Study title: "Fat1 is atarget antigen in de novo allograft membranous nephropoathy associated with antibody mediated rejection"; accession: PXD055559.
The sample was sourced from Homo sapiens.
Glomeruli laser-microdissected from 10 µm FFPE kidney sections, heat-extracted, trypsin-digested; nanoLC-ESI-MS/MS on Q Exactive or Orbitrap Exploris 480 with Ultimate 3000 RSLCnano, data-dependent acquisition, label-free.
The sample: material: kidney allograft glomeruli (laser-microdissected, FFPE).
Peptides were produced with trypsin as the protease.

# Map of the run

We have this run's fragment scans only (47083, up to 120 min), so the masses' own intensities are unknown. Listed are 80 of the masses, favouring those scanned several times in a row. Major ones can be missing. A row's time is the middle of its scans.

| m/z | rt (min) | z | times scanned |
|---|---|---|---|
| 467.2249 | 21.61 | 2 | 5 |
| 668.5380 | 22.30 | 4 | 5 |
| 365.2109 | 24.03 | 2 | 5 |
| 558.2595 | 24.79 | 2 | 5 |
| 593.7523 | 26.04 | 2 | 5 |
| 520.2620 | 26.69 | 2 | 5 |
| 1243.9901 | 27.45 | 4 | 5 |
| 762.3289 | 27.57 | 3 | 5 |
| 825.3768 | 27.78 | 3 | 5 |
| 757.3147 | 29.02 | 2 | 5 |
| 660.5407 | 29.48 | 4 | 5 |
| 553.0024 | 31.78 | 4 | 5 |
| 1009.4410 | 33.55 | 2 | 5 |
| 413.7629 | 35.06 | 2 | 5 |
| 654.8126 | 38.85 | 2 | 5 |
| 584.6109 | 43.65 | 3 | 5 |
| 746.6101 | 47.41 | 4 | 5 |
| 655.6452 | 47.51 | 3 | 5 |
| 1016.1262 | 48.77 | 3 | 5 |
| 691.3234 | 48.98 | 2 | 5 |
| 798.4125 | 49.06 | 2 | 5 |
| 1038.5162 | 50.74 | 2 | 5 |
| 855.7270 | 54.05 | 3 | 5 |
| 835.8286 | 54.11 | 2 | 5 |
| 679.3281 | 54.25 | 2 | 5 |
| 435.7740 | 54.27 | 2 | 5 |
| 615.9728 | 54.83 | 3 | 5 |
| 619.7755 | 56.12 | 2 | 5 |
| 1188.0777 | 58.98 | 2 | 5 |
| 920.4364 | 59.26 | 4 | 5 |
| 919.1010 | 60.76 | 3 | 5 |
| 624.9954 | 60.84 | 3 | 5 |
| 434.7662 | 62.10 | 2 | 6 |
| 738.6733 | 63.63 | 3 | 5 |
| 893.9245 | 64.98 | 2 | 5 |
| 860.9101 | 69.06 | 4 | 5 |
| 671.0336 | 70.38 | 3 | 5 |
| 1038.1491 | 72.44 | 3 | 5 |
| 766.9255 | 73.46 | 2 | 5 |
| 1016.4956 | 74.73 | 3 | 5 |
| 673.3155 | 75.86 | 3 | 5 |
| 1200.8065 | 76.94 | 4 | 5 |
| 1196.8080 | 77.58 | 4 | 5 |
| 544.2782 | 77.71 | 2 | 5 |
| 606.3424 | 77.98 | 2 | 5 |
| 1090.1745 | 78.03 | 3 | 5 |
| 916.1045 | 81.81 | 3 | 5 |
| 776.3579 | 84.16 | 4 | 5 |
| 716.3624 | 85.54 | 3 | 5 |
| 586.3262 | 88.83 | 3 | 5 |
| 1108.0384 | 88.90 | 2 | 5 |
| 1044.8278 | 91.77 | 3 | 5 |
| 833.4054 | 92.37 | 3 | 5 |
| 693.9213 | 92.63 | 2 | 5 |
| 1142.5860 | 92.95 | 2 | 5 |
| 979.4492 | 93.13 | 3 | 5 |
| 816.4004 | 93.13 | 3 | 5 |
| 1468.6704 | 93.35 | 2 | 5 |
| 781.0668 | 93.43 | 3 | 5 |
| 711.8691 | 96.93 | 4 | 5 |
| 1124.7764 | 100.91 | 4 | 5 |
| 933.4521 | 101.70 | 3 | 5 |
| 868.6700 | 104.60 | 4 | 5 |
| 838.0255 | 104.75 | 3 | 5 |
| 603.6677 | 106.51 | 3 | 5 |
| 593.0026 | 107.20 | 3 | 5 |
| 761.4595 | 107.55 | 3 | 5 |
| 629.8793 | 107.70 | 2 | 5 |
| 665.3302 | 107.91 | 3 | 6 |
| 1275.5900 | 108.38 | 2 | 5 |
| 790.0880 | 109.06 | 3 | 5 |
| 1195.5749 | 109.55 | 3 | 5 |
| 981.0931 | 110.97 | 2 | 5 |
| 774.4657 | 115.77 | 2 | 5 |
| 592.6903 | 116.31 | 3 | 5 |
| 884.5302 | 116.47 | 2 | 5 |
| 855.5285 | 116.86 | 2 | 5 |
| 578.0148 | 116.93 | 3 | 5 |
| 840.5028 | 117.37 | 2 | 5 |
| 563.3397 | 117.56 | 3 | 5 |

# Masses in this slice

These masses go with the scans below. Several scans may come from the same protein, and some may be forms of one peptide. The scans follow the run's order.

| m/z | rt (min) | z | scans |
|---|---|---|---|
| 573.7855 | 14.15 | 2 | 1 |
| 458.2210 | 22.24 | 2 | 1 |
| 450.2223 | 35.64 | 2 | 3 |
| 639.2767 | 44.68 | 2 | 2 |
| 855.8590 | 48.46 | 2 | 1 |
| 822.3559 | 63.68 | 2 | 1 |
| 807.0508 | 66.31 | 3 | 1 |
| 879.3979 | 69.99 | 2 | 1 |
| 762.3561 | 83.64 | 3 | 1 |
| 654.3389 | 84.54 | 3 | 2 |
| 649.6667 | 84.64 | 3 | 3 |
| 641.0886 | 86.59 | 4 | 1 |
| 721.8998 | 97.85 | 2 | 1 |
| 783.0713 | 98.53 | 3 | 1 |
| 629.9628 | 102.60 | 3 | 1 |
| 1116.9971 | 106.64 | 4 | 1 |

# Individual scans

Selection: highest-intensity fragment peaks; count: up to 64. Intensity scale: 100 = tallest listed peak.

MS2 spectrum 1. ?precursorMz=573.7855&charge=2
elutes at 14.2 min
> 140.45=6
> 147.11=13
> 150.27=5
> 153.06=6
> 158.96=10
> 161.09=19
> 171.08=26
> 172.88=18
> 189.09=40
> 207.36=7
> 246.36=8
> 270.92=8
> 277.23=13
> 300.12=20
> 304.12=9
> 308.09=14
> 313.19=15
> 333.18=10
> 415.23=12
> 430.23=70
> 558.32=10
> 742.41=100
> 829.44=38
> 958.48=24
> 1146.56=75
Candidate: TSESPSKPGEK
Confidence: near certain, 99%
Source protein: Isoform 5 of Calpastatin (CAST, P20810-5)
Fragment assignments:
* 147.11 = y1
* 333.18 = y3
* 430.23 = y4
* 558.32 = y5
* 742.41 = y7
* 829.44 = y8
* 415.23 = y8++
* 958.48 = y9
* 189.09 = b2
* 171.08 = b2-H2O
* 300.12 = b3-H2O
* 161.09 = a2
* 1146.56 = precursor
* 313.19 = int. PSK

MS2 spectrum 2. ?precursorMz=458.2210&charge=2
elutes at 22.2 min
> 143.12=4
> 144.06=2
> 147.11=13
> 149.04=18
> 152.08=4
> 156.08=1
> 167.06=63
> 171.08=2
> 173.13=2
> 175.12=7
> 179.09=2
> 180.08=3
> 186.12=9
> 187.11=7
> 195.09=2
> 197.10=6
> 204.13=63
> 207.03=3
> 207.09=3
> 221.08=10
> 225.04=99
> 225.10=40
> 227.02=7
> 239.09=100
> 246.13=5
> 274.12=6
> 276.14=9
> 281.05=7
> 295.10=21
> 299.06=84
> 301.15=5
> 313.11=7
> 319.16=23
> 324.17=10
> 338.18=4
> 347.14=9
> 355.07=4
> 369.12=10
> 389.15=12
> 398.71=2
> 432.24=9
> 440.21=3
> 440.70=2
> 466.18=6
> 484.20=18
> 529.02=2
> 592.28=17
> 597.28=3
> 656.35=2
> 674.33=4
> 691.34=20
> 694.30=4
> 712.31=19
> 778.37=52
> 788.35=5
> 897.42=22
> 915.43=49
Candidate: HSVC[Carbamidomethyl]IN[Deamidated]GK
Confidence: near certain, 99%
Source protein: Complement factor H-related protein 5 (CFHR5, Q9BXR6)
Fragment assignments:
* 147.11 = y1
* 204.13 = y2
* 319.16 = y3
* 432.24 = y4
* 592.28 = y5
* 691.34 = y6
* 778.37 = y7
* 225.10 = b2
* 324.17 = b3
* 484.20 = b4
* 597.28 = b5
* 712.31 = b6
* 186.12 = y2-H2O
* 187.11 = y2-NH3
* 301.15 = y3-H2O
* 207.09 = b2-H2O
* 466.18 = b4-H2O
* 694.30 = b6-H2O
* 197.10 = a2
* 915.43 = precursor
* 347.14 = int. SVC[Carbamidomethyl]
* 389.15 = int. C[Carbamidomethyl]IN[Deamidated]

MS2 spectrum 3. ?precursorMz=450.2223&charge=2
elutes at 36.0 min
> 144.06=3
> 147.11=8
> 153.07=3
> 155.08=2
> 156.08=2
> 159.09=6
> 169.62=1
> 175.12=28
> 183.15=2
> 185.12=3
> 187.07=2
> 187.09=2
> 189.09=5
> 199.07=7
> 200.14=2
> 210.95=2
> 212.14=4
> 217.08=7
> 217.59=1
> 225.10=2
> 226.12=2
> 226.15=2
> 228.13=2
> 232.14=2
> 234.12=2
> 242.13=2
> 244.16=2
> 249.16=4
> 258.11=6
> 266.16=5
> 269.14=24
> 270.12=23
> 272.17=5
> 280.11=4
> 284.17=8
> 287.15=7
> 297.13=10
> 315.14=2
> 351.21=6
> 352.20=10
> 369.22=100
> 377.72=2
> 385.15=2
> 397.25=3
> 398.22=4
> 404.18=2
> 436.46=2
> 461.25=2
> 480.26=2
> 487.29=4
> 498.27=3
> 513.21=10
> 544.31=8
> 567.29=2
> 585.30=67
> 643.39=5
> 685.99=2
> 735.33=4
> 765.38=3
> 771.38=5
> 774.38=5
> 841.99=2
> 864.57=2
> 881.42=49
Candidate: QWSEPPR
Confidence: near certain, 99%
Source protein: Complement factor H-related protein 5 (CFHR5, Q9BXR6)
Fragment assignments:
* 175.12 = y1
* 272.17 = y2
* 369.22 = y3
* 498.27 = y4
* 585.30 = y5
* 771.38 = y6
* 315.14 = b2
* 351.21 = y3-H2O
* 352.20 = y3-NH3
* 480.26 = y4-H2O
* 567.29 = y5-H2O
* 297.13 = b2-H2O
* 385.15 = b3-NH3
* 513.21 = b4-H2O
* 287.15 = a2
* 189.09 = int. SE-CO
* 199.07 = int. SE-H2O
* 217.08 = int. SE
* 159.09 = imm(W)

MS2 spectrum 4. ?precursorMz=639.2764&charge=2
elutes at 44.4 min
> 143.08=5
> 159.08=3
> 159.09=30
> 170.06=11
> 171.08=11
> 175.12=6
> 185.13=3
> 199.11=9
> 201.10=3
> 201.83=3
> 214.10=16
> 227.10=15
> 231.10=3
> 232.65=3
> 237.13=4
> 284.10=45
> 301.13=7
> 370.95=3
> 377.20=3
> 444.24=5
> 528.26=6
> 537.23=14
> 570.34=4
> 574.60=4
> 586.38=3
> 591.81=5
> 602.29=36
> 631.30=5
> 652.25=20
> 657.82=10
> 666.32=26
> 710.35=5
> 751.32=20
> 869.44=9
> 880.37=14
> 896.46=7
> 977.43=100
Candidate: WNPEVDC[Carbamidomethyl]TEK
Confidence: near certain, 99%
Source protein: Complement factor H-related protein 5 (CFHR5, Q9BXR6)
Fragment assignments:
* 377.20 = y3
* 537.23 = y4
* 652.25 = y5
* 751.32 = y6
* 880.37 = y7
* 977.43 = y8
* 301.13 = b2
* 284.10 = b2-NH3
* 199.11 = int. PE-CO
* 227.10 = int. PE
* 231.10 = int. TE
* 159.09 = imm(W)

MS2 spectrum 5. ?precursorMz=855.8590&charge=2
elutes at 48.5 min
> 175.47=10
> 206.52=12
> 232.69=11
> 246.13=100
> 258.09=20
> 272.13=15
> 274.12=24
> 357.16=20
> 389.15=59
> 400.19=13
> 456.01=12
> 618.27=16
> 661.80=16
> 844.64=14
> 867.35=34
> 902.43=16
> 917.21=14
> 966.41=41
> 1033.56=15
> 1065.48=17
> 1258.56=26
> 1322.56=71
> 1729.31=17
Candidate: C[Carbamidomethyl]LDPC[Carbamidomethyl]VVSEENM[Oxidation]NK
Confidence: very likely, 90%
Source protein: Complement factor H-related protein 5 (CFHR5, Q9BXR6)
Fragment assignments:
* 867.35 = y7
* 966.41 = y8
* 1065.48 = y9
* 1322.56 = y11
* 274.12 = b2
* 389.15 = b3
* 246.13 = a2
* 258.09 = int. PC[Carbamidomethyl]
* 357.16 = int. PC[Carbamidomethyl]V

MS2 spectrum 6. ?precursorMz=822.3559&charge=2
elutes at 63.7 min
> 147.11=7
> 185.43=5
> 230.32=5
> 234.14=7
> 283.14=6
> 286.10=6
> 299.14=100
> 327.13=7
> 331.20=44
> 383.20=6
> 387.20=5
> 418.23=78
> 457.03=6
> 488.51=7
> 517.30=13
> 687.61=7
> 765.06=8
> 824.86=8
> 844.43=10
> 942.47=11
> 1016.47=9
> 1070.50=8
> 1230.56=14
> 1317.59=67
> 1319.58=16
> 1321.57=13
Candidate: YYSC[Carbamidomethyl]EYNFVSPSK
Confidence: near certain, 99%
Source protein: Complement factor H-related protein 5 (CFHR5, Q9BXR6) (or a close relative)
Fragment assignments:
* 147.11 = y1
* 234.14 = y2
* 331.20 = y3
* 418.23 = y4
* 517.30 = y5
* 1070.50 = y9
* 1230.56 = y10
* 1317.59 = y11
* 327.13 = b2
* 299.14 = a2

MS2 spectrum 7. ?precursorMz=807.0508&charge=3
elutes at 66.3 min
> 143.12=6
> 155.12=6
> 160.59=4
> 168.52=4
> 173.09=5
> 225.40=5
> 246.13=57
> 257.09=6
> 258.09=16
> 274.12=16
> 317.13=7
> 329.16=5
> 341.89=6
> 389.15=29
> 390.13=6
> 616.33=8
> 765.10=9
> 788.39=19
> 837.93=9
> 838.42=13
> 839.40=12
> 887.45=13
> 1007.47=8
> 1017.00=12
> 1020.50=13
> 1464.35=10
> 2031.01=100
Candidate: C[Carbamidomethyl]LDPC[Carbamidomethyl]VVSEENMNK[Methyl]NNIQLK
Confidence: long shot, 20%
Not ruled out: C[Carbamidomethyl]LDPC[Carbamidomethyl]VVSEENMNKNNIQLK[Methyl] - long shot, 5%
Source protein: Complement factor H-related protein 5 (CFHR5, Q9BXR6), if the peptide is right
Fragment assignments (first sequence):
* 788.39 = y13++
* 837.93 = y14++
* 887.45 = y15++
* 2031.01 = y17
* 274.12 = b2
* 389.15 = b3
* 246.13 = a2
* 258.09 = int. PC[Carbamidomethyl]

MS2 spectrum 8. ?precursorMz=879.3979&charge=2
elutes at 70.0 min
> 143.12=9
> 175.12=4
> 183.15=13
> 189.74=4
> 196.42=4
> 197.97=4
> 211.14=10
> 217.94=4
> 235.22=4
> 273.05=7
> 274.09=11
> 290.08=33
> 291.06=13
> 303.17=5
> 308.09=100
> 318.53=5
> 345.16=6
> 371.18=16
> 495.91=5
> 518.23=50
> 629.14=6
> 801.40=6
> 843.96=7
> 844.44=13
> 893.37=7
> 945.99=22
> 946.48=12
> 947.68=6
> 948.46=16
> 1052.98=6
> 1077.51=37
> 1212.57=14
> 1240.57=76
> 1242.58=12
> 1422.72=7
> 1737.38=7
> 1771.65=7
Candidate: AIC[Carbamidomethyl]QEGK[Methyl]FEYPIC[Carbamidomethyl]E
Confidence: long shot, 30%
Not ruled out: AIC[Carbamidomethyl]QE[Methyl]GKFEYPIC[Carbamidomethyl]E - long shot, 5%
Source protein: Complement factor H-related protein 5 (CFHR5, Q9BXR6), if the peptide is right
Fragment assignments (first sequence):
* 308.09 = y2
* 518.23 = y4
* 345.16 = b3
* 801.40 = b7
* 948.46 = b8
* 1077.51 = b9
* 1240.57 = b10
* 290.08 = y2-H2O
* 1212.57 = a10
* 183.15 = int. PI-CO
* 211.14 = int. PI
* 371.18 = int. PIC[Carbamidomethyl]

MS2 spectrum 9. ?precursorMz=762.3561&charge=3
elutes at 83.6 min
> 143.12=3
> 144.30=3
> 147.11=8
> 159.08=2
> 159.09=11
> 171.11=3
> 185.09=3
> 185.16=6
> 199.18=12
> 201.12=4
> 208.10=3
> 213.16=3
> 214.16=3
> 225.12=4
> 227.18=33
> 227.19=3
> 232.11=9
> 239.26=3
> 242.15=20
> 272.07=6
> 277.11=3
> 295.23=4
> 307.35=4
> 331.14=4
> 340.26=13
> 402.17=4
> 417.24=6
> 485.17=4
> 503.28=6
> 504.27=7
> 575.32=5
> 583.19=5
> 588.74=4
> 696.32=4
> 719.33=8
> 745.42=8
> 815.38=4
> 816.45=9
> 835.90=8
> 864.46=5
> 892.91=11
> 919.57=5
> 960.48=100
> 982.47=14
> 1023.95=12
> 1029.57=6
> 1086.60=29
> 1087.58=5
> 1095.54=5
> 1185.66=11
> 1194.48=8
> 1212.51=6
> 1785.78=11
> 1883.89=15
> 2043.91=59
Candidate: IQC[Carbamidomethyl]VDGEWTTLPTC[Carbamidomethyl]VEQVK with a sodium ion in place of a proton (+21.982 Da) (unlocalised)
Confidence: toss-up, 40%
Source protein: Complement factor H-related protein 5 (CFHR5, Q9BXR6), if the peptide is right
Fragment assignments:
* 147.11 = y1
* 503.28 = y4
* 960.48 = y8
* 892.91 = y15++
* 1883.89 = y16
* 2043.91 = y17
* 242.15 = b2
* 402.17 = b3
* 1212.51 = b10
* 225.12 = b2-NH3
* 1194.48 = b10-H2O
* 214.16 = a2
* 159.09 = imm(W)

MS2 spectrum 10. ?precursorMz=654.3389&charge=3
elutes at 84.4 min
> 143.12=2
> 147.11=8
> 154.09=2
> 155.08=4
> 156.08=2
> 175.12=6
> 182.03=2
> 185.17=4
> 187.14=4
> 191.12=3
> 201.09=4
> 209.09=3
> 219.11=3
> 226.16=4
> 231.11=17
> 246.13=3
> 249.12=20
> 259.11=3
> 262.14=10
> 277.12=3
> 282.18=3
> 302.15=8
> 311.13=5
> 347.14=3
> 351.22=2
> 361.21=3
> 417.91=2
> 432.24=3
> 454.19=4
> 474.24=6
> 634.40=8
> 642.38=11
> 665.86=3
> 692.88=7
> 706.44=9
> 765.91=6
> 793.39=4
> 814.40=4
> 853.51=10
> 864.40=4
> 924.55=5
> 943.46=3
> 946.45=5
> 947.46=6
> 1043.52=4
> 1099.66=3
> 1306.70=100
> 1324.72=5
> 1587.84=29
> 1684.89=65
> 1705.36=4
Candidate: EFPGFLENQK[Methyl]DPLAVDK
Confidence: toss-up, 60%
Not ruled out: EFPGFLE[Methyl]NQKDPLAVDK - long shot, 15%; EFPGFLENQKD[Methyl]PLAVDK - long shot, 10%
Source protein: Protein S100-A10 (S100A10, P60903)
Fragment assignments (first sequence):
* 147.11 = y1
* 262.14 = y2
* 361.21 = y3
* 432.24 = y4
* 642.38 = y6
* 765.91 = y13++
* 1587.84 = y14
* 1684.89 = y15
* 277.12 = b2
* 259.11 = b2-H2O
* 249.12 = a2
* 282.18 = int. PLA
* 302.15 = int. FPG

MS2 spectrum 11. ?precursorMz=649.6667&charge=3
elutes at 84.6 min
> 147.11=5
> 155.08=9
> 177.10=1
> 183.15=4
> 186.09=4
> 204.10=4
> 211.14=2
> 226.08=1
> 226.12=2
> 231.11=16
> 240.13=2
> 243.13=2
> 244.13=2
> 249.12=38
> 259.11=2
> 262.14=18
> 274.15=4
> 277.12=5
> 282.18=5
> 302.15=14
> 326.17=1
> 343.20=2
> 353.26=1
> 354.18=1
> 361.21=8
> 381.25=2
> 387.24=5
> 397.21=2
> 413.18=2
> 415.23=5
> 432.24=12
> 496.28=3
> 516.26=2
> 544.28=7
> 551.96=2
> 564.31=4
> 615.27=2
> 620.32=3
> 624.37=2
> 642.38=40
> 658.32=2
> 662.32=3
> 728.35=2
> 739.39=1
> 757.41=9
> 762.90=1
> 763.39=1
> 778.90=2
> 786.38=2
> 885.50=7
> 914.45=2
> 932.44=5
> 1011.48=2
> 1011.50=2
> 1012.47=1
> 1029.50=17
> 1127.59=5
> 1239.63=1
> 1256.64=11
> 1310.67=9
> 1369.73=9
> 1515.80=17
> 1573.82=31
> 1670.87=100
Candidate: EFPGFLENQKDPLAVDK
Confidence: near certain, 99%
Source protein: Protein S100-A10 (S100A10, P60903)
Fragment assignments:
* 147.11 = y1
* 262.14 = y2
* 361.21 = y3
* 432.24 = y4
* 642.38 = y6
* 757.41 = y7
* 885.50 = y8
* 1127.59 = y10
* 564.31 = y10++
* 1256.64 = y11
* 1369.73 = y12
* 1573.82 = y14
* 1670.87 = y15
* 277.12 = b2
* 244.13 = y2-H2O
* 343.20 = y3-H2O
* 624.37 = y6-H2O
* 739.39 = y7-H2O
* 778.90 = y14-NH3++
* 259.11 = b2-H2O
* 413.18 = b4-H2O
* 249.12 = a2
* 155.08 = int. PG
* 183.15 = int. PL-CO
* 211.14 = int. PL
* 243.13 = int. LE
* 282.18 = int. PLA
* 302.15 = int. FPG
* 326.17 = int. DPL
* 381.25 = int. PLAV
* 397.21 = int. DPLA
* 415.23 = int. PGFL
* 496.28 = int. PLAVD
* 544.28 = int. PGFLE
* 658.32 = int. PGFLEN

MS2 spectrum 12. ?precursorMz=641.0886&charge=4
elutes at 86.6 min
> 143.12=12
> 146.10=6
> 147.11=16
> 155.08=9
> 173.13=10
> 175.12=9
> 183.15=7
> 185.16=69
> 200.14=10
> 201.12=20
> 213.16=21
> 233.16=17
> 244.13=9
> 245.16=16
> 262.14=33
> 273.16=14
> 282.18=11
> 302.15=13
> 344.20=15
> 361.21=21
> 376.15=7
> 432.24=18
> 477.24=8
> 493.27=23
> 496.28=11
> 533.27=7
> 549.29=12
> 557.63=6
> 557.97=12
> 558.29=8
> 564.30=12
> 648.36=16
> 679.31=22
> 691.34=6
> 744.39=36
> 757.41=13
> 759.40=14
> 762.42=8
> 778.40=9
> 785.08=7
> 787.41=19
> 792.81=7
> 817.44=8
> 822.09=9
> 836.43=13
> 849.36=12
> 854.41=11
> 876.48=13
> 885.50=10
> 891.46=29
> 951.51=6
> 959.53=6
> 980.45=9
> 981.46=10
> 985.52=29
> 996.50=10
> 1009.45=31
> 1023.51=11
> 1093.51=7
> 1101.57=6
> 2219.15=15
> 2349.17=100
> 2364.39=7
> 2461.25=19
Relative to scan 11, the neutral mass is about 614.35 Da heavier. Shared peaks include scan 11's y1, y2, y3, y4, y7, y8 and y10++. Moved by the same mass: that scan's b2 to 891.46 (b7 here).
Candidate: VLMEK[Methyl]EFPGFLENQKDPLAVDK
Confidence: likely, 70%
Not ruled out: VLMEKE[Methyl]FPGFLENQKDPLAVDK - long shot, 15%
Source protein: Protein S100-A10 (S100A10, P60903)
Fragment assignments (first sequence):
* 147.11 = y1
* 262.14 = y2
* 361.21 = y3
* 432.24 = y4
* 757.41 = y7
* 885.50 = y8
* 564.30 = y10++
* 787.41 = y14++
* 557.63 = y15+++
* 2349.17 = y20
* 213.16 = b2
* 344.20 = b3
* 744.39 = b6
* 891.46 = b7
* 244.13 = y2-H2O
* 185.16 = a2
* 155.08 = int. PG
* 282.18 = int. PLA
* 302.15 = int. FPG
* 496.28 = int. PLAVD

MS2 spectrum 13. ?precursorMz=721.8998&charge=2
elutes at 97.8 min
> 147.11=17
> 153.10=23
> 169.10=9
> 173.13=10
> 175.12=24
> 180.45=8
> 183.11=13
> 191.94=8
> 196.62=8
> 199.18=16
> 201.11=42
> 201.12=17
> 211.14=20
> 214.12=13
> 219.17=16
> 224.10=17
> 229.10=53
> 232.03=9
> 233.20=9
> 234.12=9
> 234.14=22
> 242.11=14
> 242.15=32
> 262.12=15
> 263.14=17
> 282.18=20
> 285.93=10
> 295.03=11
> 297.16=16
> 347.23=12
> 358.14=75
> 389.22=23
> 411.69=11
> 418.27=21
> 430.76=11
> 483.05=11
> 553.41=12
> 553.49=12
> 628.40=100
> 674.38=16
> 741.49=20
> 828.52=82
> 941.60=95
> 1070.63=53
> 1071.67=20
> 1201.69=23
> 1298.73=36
Candidate: GSPMEISLPIALSK
Confidence: near certain, 99%
Source protein: Leukotriene A-4 hydrolase (LTA4H, P09960)
Fragment assignments:
* 147.11 = y1
* 234.14 = y2
* 347.23 = y3
* 418.27 = y4
* 628.40 = y6
* 741.49 = y7
* 828.52 = y8
* 941.60 = y9
* 1070.63 = y10
* 1201.69 = y11
* 1298.73 = y12
* 242.11 = b3
* 224.10 = b3-H2O
* 214.12 = a3
* 173.13 = int. IS-CO
* 183.11 = int. IS-H2O
* 201.11 = int. PM-CO
* 201.12 = int. IS
* 211.14 = int. LP
* 229.10 = int. PM
* 282.18 = int. PIA
* 358.14 = int. PME

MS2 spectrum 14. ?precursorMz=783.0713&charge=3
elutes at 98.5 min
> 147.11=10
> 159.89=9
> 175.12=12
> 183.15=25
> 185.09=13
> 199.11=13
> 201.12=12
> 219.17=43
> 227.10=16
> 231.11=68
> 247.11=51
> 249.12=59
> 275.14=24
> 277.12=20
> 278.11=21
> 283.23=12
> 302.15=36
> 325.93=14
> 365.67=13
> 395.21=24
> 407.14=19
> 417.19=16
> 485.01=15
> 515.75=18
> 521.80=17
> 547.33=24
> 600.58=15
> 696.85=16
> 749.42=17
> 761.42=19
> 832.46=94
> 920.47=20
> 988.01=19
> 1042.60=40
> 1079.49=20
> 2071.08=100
Candidate: EFPGFLENQKDPLAVDK[Formyl]IMK
Confidence: long shot, 35%
Source protein: Protein S100-A10 (S100A10, P60903), if the peptide is right
Fragment assignments:
* 147.11 = y1
* 547.33 = y4
* 761.42 = y6
* 832.46 = y7
* 1042.60 = y9
* 521.80 = y9++
* 2071.08 = y18
* 277.12 = b2
* 249.12 = a2
* 302.15 = int. FPG

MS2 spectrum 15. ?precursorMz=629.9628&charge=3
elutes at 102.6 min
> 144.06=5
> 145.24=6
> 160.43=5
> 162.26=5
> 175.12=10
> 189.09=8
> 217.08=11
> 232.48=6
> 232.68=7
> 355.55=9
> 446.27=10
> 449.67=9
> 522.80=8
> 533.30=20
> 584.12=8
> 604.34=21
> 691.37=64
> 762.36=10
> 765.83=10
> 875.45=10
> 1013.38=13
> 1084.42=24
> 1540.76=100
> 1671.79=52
Candidate: DTMSDQALEALSASLGTR and a sodium ion in place of a proton (+21.982 Da), position not fixed by the fragments
Confidence: very likely, 90%
Source protein: Isoform 5 of Calpastatin (CAST, P20810-5) (or a close relative)
Fragment assignments:
* 175.12 = y1
* 446.27 = y4
* 533.30 = y5
* 604.34 = y6
* 691.37 = y7
* 1540.76 = y15
* 1671.79 = y16
* 217.08 = b2
* 1013.38 = b9
* 1084.42 = b10
* 762.36 = y15-NH3++
* 189.09 = a2

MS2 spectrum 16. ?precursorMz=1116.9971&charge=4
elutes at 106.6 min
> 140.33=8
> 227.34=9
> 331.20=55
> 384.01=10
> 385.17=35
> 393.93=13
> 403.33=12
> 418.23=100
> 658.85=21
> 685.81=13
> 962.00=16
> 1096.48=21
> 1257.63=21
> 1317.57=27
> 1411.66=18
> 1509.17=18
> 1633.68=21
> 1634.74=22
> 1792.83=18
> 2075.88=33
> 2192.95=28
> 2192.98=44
Compared with scan 6, this peptide measures about 2821.26 Da heavier. Shared peaks include scan 6's y3, y4 and y11.
Candidate: IHHGFLYDEEDYNPFSQVPTGEVFYYSC[Carbamidomethyl]EYNFVSPSK
Confidence: toss-up, 60%
Source protein: Complement factor H-related protein 5 (CFHR5, Q9BXR6), if the peptide is right
Fragment assignments:
* 331.20 = y3
* 418.23 = y4
* 1317.57 = y11
* 2075.88 = y17
* 1633.68 = b13
* 1096.48 = b18++

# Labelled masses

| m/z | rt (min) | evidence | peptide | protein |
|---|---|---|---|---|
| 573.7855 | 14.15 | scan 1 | TSESPSKPGEK | CAST |
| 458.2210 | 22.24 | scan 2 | HSVC[Carbamidomethyl]IN[Deamidated]GK | CFHR5 |
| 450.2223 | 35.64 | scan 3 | QWSEPPR | CFHR5 |
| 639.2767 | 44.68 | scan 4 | WNPEVDC[Carbamidomethyl]TEK | CFHR5 |
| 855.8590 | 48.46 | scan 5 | C[Carbamidomethyl]LDPC[Carbamidomethyl]VVSEENM[Oxidation]NK | CFHR5 |
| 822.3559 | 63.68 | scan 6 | YYSC[Carbamidomethyl]EYNFVSPSK | CFHR5 (or a close relative) |
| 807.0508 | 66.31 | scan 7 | C[Carbamidomethyl]LDPC[Carbamidomethyl]VVSEENMNK[Methyl]NNIQLK (only a guess) | CFHR5, if the peptide is right |
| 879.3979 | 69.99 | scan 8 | AIC[Carbamidomethyl]QEGK[Methyl]FEYPIC[Carbamidomethyl]E (only a guess) | CFHR5, if the peptide is right |
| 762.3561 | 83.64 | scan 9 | IQC[Carbamidomethyl]VDGEWTTLPTC[Carbamidomethyl]VEQVK plus a sodium ion in place of a proton (+21.982 Da), site not determined (only a guess) | CFHR5, if the peptide is right |
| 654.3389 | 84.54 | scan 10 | EFPGFLENQK[Methyl]DPLAVDK (site uncertain) | S100A10 |
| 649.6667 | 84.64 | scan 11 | EFPGFLENQKDPLAVDK | S100A10 |
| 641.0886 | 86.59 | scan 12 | VLMEK[Methyl]EFPGFLENQKDPLAVDK (site uncertain) | S100A10 |
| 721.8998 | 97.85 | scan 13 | GSPMEISLPIALSK | LTA4H |
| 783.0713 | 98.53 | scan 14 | EFPGFLENQKDPLAVDK[Formyl]IMK (only a guess) | S100A10, if the peptide is right |
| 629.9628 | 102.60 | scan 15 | DTMSDQALEALSASLGTR, carrying a sodium ion in place of a proton (+21.982 Da) at an undetermined site | CAST (or a close relative) |
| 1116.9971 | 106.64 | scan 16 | IHHGFLYDEEDYNPFSQVPTGEVFYYSC[Carbamidomethyl]EYNFVSPSK (uncertain) | CFHR5, if the peptide is right |

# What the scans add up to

- Scans 1 and 15: 2 peptides of Isoform 5 of Calpastatin (CAST, P20810-5). These scans cover residues 31-41 and 332-349 of its 756 residues. 1 of the peptides could also come from a close relative.
- Scans 2, 3, 4, 5 and 6: 5 peptides of Complement factor H-related protein 5 (CFHR5, Q9BXR6). These scans cover residues 52-64, 367-384 and 496-516 of its 569 residues. 1 of the peptides could also come from a close relative. Scans 7, 8, 9 and 16 may belong here too.
- Scans 10, 11 and 12: 2 peptides of Protein S100-A10 (S100A10, P60903). These scans cover residues 33-54 of its 97 residues. Scan 14 may belong here too.